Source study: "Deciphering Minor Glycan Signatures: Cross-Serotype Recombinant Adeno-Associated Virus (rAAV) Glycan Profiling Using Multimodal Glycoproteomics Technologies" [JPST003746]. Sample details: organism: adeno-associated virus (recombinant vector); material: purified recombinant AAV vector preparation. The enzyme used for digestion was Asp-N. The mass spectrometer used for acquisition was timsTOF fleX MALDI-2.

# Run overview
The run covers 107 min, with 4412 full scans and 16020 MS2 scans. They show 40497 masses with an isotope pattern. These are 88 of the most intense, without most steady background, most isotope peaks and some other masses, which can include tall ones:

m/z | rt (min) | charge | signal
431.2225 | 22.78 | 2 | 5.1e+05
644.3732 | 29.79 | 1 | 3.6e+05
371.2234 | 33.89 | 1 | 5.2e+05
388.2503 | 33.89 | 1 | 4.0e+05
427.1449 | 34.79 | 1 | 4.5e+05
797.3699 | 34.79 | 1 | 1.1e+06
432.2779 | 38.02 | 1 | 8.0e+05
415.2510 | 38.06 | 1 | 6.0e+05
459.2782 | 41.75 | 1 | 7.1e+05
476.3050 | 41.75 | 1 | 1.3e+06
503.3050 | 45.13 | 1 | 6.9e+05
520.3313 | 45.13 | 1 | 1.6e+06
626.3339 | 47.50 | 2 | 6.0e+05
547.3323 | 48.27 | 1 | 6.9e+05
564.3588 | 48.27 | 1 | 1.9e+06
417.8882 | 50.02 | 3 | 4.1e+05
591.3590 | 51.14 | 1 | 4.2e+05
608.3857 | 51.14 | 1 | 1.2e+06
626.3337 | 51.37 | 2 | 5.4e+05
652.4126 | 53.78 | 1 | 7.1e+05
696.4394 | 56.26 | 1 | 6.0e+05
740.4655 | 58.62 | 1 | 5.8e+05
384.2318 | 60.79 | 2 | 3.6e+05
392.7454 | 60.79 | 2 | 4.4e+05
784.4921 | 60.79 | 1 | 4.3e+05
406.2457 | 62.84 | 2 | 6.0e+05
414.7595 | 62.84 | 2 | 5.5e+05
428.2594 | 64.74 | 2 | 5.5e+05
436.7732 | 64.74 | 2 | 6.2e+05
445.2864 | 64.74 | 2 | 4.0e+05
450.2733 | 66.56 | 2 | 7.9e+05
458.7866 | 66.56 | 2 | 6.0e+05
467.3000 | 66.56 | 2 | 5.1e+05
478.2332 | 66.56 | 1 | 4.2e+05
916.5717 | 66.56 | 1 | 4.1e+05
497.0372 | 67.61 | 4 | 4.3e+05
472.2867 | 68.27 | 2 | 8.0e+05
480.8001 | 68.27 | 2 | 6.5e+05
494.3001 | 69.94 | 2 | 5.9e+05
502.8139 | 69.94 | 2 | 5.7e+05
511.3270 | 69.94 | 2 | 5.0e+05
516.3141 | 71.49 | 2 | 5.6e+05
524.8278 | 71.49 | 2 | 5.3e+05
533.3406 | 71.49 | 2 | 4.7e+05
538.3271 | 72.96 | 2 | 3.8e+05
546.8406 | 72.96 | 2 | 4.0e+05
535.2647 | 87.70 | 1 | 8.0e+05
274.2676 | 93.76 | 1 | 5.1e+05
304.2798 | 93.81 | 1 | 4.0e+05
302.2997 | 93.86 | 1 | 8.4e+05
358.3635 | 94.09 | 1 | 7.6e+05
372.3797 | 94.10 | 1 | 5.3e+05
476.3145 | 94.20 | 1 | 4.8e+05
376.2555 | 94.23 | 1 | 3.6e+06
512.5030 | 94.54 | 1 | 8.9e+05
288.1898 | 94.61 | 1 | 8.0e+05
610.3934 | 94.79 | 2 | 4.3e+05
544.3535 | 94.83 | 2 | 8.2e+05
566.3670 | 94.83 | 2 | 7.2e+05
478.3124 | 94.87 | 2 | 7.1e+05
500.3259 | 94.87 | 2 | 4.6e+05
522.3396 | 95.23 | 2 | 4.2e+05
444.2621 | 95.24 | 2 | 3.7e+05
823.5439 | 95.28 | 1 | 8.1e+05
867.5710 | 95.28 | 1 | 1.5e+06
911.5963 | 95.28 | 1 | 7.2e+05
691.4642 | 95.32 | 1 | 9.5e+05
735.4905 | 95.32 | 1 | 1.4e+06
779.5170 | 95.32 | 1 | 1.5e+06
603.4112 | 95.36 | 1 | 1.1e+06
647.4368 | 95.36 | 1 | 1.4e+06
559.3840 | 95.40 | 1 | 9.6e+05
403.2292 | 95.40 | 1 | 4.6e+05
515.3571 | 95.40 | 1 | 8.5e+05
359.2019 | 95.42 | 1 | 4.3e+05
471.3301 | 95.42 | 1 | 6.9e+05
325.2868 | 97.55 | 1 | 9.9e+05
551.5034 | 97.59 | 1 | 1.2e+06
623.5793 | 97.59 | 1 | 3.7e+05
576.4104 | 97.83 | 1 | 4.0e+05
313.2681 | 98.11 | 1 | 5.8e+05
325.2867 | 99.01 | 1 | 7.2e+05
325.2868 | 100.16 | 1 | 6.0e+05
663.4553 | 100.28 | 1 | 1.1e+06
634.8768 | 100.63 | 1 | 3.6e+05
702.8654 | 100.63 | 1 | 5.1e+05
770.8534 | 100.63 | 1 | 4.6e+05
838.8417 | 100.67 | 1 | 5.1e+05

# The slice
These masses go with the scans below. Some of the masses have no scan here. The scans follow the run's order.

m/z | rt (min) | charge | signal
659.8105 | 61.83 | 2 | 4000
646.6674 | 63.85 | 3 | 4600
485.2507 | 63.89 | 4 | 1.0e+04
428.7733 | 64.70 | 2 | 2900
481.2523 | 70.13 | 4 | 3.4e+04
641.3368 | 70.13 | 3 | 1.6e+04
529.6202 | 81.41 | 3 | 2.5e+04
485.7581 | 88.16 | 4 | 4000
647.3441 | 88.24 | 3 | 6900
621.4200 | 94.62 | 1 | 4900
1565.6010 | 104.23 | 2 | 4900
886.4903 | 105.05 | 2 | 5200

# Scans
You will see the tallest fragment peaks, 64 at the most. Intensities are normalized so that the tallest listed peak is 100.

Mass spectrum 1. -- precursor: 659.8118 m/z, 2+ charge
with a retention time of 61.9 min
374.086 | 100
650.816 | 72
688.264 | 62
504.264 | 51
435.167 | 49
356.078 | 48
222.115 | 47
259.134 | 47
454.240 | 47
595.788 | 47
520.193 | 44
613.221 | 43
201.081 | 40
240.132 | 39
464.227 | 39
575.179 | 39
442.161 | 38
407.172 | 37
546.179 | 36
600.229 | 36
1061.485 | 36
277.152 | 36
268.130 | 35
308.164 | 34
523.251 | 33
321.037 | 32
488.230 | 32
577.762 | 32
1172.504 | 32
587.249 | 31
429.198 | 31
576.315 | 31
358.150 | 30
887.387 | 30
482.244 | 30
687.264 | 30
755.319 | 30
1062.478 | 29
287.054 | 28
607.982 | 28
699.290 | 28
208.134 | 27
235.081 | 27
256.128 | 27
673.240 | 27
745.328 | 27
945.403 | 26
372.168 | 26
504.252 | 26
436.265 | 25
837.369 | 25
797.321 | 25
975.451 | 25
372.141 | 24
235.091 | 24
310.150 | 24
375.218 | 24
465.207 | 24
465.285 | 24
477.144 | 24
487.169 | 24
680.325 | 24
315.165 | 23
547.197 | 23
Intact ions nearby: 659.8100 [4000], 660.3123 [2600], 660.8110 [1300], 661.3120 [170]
Peak identities:
- b2-H2O, 240.132
- y3, 375.218
- internal AEVE, 429.198
- a4, 454.240
- b4-H2O, 464.227
- b4-NH3, 465.207
- b4, 482.244
- y4, 504.264
- b10-H2O^2+, 577.762
- b5-H2O, 613.221
- precursor-H2O^2+, 650.816
- y7, 837.369
- y9, 1061.485
- b10, 1172.504
Assignment: EKSHC[+45.9877]IAEVEK (65%) / none of these (35%)

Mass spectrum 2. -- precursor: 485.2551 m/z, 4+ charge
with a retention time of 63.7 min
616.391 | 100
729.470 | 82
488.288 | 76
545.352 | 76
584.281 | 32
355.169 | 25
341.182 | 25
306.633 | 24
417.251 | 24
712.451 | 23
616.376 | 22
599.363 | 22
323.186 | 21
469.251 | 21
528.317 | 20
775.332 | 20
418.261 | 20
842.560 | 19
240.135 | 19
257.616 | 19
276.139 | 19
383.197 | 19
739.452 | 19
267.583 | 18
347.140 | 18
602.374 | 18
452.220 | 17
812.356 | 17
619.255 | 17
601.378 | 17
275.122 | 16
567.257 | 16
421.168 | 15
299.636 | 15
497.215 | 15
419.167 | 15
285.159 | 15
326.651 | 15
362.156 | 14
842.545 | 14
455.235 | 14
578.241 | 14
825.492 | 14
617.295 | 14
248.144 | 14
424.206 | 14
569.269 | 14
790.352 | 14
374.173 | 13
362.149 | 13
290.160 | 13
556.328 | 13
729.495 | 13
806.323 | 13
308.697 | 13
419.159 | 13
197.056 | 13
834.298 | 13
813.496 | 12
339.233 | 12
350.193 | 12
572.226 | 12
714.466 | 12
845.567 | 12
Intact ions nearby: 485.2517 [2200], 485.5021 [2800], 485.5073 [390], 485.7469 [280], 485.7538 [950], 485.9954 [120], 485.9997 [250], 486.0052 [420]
Peak identities:
- y5^2+, 308.697
- b3-CH4SO, 355.169
- y3, 417.251
- b3, 419.167
- internal QEY, 421.168
- precursor-CH4SO^4+, 469.251
- y4-NH3, 528.317
- y4, 545.352
- y5-NH3, 599.363
- y5, 616.391
- y6-NH3, 712.451
- y6, 729.470
- b6-CH4SO, 775.332
- y7, 842.560
Assignment: DM(ox)RQEYEQLIAKNRK (90%)

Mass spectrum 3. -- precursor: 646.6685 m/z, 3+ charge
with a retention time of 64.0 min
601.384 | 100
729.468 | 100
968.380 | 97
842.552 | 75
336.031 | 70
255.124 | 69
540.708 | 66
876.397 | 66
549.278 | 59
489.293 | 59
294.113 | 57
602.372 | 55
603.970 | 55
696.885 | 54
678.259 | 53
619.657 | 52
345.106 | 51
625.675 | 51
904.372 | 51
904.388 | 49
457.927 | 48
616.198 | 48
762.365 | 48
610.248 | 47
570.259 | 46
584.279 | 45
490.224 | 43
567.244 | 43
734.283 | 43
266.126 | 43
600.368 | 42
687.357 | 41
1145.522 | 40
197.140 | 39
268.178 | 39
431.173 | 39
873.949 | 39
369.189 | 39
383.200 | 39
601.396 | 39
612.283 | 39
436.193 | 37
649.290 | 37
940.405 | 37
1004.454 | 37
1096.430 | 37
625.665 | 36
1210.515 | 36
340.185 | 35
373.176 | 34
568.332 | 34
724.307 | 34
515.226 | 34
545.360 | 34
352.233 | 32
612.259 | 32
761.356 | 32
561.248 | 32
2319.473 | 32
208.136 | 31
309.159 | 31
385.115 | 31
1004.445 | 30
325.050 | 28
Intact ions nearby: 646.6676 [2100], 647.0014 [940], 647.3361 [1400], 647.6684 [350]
Peak identities:
- y6, 729.468
- y7, 842.552
- b7-CH4SO, 904.372
- b7, 968.380
- b8, 1096.430
- b9-CH4SO, 1145.522
Assignment: DM(ox)RQEYEQLIAKNRK (90%)

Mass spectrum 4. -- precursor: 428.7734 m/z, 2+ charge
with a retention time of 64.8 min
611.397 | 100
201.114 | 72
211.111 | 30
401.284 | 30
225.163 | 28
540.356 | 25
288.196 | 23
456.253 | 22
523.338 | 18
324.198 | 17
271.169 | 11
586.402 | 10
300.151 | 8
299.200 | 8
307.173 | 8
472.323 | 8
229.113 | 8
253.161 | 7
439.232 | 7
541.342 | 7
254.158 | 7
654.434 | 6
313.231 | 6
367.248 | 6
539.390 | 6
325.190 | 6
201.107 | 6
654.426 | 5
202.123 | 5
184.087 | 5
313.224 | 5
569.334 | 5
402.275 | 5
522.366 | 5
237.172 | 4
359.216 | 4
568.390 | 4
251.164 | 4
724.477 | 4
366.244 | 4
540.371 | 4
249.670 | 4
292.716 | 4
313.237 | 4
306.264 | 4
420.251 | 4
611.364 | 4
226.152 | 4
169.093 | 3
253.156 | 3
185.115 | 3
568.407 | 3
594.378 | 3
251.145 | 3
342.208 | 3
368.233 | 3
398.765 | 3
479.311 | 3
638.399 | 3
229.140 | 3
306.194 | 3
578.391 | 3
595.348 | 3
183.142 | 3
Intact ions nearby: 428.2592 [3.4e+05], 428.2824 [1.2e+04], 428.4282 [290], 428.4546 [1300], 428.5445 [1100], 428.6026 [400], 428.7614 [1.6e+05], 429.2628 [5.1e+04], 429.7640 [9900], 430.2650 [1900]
Peak identities:
- b2-H2O, 211.111
- b3, 300.151
- y3, 401.284
- precursor-NH3^2+, 420.251
- b4-NH3, 439.232
- b4, 456.253
- y4-NH3, 540.356
- a5, 541.342
- b5, 569.334
- y5-NH3, 611.397
- y6-NH3, 724.477
Assignment: DLARLLR (45%) / none of these (55%)

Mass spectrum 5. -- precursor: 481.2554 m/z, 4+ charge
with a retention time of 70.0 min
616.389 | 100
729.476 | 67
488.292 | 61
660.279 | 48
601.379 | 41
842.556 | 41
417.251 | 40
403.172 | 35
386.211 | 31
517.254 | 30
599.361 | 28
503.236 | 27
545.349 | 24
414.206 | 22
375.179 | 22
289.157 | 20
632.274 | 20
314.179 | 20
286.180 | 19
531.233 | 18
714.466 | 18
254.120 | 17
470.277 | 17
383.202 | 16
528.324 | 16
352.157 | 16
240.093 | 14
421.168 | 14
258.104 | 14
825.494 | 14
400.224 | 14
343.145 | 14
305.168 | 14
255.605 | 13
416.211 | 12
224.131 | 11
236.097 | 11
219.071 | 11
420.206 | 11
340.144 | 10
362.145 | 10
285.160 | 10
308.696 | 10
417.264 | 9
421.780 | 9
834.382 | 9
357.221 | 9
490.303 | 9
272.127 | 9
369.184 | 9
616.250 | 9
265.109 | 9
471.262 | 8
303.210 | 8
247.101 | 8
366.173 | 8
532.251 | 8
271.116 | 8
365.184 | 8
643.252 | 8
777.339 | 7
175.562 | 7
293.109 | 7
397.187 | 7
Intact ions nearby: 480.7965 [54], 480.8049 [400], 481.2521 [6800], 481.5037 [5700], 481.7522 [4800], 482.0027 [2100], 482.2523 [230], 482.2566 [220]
Compared with scan 2, this peptide measures about 16.00 Da lighter. The peaks in common include that scan's y3, y4, y5, y5^2+, y6 and y7. Shifted by that mass: scan 2's b3 to 403.172.
Peak identities:
- internal EY, 293.109
- y2, 303.210
- y5^2+, 308.696
- internal AKN, 314.179
- a3, 375.179
- y3-NH3, 400.224
- b3, 403.172
- internal RQE, 414.206
- y3, 417.251
- internal QEY, 421.168
- y7^2+, 421.780
- a4, 503.236
- y4-NH3, 528.324
- b4, 531.233
- y4, 545.349
- y5-NH3, 599.361
- y5, 616.389
- b5-NH3, 643.252
- b5, 660.279
- y6, 729.476
- y7, 842.556
Assignment: DMRQEYEQLIAKNRK (99%)

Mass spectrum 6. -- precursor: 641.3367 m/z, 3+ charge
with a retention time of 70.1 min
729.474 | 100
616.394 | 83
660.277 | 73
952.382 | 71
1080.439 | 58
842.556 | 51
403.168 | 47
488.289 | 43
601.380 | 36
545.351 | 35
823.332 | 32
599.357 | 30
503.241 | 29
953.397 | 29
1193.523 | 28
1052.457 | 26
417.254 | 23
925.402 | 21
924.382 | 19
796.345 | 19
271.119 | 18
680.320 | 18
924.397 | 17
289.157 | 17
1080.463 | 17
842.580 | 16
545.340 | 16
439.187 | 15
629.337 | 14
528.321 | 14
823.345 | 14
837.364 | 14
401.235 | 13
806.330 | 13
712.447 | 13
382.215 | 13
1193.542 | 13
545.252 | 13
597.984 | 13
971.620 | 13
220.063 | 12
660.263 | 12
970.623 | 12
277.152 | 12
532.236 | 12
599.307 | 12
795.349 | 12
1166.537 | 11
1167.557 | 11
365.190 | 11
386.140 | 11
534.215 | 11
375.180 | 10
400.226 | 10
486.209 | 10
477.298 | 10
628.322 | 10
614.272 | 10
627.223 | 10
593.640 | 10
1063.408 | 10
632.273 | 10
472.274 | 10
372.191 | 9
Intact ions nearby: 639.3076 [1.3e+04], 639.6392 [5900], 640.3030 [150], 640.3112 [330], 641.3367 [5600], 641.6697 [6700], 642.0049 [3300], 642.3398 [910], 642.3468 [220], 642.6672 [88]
The same neutral mass as scan 5, in a different charge state and at about the same time. The peaks in common include that scan's b5, y3, y4, y5, y6 and y7.
Peak identities:
- a3, 375.180
- y3-NH3, 400.226
- y3, 417.254
- y8-NH3^2+, 477.298
- y4-NH3, 528.321
- internal MRQE, 545.252
- y4, 545.351
- y5-NH3, 599.357
- y5, 616.394
- b5, 660.277
- b11-H2O^2+, 680.320
- y6-NH3, 712.447
- y6, 729.474
- a6, 795.349
- b6, 823.345
- y7, 842.556
- a7, 924.382
- b7, 952.382
- y8, 970.623
- y8 M+1, 971.620
- b8-NH3, 1063.408
- b8, 1080.439
- b9, 1193.523
Assignment: DMRQEYEQLIAKNRK (99%)

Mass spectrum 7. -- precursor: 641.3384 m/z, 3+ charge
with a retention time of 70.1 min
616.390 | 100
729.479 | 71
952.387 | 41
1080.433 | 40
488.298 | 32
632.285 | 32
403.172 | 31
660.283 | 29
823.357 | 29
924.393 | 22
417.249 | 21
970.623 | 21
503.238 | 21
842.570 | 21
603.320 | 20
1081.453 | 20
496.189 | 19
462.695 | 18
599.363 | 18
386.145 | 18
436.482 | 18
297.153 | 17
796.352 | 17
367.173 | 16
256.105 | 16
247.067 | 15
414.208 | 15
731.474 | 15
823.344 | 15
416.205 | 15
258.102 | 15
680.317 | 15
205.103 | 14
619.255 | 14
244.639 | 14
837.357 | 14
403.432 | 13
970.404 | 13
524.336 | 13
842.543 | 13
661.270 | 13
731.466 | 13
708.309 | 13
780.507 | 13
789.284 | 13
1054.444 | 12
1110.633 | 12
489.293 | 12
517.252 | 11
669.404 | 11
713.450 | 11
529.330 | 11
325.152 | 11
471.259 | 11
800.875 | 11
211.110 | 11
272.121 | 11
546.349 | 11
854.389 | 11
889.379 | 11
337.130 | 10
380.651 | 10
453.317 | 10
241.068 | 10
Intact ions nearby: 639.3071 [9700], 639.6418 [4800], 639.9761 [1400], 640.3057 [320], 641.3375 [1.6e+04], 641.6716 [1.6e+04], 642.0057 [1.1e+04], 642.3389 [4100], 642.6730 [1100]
Same neutral mass as scan 5, in a different charge state and at about the same time. Recurring here: that scan's b3, b5, y3, y5, y6 and y7.
Peak identities:
- b3-NH3, 386.145
- b3, 403.172
- internal RQE, 414.208
- y3, 417.249
- y5-NH3, 599.363
- y5, 616.390
- a5, 632.285
- b5, 660.283
- b11-H2O^2+, 680.317
- y6, 729.479
- b6, 823.344
- y7, 842.570
- a7, 924.393
- b7, 952.387
- y8, 970.623
- b8, 1080.433
Assignment: DMRQEYEQLIAKNRK (99%)

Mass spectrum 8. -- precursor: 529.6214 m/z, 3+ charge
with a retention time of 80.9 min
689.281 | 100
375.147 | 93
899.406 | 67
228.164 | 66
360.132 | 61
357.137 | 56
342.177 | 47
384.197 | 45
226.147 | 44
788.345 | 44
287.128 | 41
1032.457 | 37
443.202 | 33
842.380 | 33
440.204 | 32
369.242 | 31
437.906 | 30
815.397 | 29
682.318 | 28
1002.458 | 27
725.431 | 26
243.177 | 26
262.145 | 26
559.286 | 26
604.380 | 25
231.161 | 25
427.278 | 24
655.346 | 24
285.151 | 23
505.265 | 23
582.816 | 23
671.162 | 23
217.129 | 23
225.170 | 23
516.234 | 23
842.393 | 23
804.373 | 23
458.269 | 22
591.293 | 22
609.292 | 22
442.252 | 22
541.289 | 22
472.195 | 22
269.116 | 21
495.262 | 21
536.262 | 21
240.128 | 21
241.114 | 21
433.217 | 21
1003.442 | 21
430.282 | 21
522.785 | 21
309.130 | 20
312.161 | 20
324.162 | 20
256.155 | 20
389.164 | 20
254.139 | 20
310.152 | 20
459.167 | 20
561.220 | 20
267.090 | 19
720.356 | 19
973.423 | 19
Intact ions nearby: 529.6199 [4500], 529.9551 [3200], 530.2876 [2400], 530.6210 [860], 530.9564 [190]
Peak identities: none
Assignment: unidentified

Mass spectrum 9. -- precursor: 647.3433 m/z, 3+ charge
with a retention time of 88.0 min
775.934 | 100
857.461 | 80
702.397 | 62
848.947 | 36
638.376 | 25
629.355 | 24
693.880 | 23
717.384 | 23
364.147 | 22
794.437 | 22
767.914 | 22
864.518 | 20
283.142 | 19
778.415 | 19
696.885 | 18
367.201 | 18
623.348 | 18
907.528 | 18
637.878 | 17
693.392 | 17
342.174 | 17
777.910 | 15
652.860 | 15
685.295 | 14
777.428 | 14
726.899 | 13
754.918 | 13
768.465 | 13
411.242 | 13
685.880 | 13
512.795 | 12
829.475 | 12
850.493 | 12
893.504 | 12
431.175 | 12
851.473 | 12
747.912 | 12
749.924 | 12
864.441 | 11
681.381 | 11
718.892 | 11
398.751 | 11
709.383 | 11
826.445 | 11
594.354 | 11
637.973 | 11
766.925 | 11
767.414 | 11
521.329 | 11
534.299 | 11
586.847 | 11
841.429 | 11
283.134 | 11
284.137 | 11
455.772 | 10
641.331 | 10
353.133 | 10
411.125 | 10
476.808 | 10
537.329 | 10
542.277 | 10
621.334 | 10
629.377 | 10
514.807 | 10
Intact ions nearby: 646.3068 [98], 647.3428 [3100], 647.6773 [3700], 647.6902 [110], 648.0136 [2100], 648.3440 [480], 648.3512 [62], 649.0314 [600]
Peak identities:
- internal FES, 364.147
- y6-NH3^2+, 398.751
- y7-NH3^2+, 455.772
- y9^2+, 594.354
- y10-NH3^2+, 629.355
- y10^2+, 637.878
- y10^2+ M+1, 638.376
- precursor-H2O^3+, 641.331
- y11-H2O^2+, 693.392
- y11-NH3^2+, 693.880
- y11^2+, 702.397
- y12-H2O^2+, 766.925
- y12-NH3^2+, 767.414
- y12^2+, 775.934
- y13-NH3^2+, 848.947
- y13^2+, 857.461
Assignment: EPYFESFINNLRRRV (90%)

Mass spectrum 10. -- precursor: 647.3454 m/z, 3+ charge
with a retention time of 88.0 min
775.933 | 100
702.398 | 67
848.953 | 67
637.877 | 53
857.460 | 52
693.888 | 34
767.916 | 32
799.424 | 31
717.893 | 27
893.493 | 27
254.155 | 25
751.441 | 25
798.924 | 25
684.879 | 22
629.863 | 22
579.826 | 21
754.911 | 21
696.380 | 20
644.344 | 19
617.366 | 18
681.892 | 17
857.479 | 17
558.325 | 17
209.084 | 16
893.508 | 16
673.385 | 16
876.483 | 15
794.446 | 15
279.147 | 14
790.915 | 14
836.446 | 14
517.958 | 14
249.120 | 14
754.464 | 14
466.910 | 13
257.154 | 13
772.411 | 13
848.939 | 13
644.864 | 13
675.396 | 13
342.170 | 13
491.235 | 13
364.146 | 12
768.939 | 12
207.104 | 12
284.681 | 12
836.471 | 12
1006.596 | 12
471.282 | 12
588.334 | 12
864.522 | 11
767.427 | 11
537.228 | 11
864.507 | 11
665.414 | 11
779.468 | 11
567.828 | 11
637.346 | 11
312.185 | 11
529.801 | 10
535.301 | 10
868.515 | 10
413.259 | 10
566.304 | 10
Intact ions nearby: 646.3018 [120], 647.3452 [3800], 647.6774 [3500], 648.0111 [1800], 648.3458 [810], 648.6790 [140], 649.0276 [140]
The same precursor as scan 9 and at about the same time. The peaks in common include that scan's y10^2+, y11^2+, y12^2+ and y13^2+.
Peak identities:
- y3-NH3, 413.259
- y10^2+, 637.877
- y11-NH3^2+, 693.888
- y11^2+, 702.398
- y12-NH3^2+, 767.427
- y12^2+, 775.933
- y13-NH3^2+, 848.953
- y13^2+, 857.460
Assignment: EPYFESFINNLRRRV (90%)

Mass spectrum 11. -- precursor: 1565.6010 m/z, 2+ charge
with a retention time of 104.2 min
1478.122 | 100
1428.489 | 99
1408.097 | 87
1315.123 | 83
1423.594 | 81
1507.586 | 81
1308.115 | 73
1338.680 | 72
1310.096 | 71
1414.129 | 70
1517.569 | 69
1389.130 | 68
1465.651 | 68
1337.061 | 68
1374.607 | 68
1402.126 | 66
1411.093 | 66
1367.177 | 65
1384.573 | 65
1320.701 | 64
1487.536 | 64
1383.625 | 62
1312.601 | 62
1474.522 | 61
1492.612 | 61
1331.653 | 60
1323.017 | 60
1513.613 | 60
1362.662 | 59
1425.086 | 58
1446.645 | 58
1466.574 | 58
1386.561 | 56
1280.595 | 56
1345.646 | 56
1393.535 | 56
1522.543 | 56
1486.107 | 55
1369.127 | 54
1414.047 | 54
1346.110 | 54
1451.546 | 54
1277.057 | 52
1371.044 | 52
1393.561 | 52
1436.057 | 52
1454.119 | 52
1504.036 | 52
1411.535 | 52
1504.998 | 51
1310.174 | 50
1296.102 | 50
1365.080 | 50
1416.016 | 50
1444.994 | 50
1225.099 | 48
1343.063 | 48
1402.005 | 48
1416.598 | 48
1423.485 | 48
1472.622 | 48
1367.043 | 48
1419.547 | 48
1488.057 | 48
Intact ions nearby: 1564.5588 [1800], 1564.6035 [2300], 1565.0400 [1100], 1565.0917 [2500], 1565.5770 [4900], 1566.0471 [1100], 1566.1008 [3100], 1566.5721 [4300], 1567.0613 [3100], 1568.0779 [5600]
Peak identities: none
Assignment: none found

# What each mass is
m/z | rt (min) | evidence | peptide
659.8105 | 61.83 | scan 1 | EKSHC[+45.9877]IAEVEK (uncertain)
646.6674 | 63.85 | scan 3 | DM(ox)RQEYEQLIAKNRK
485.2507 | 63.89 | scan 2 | DM(ox)RQEYEQLIAKNRK
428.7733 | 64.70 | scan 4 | DLARLLR (only a guess)
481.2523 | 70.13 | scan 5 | DMRQEYEQLIAKNRK
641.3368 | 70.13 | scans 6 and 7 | DMRQEYEQLIAKNRK
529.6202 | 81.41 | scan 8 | unknown
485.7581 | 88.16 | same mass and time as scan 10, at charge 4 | EPYFESFINNLRRRV
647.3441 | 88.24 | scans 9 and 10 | EPYFESFINNLRRRV
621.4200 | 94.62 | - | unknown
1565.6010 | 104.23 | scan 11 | unknown
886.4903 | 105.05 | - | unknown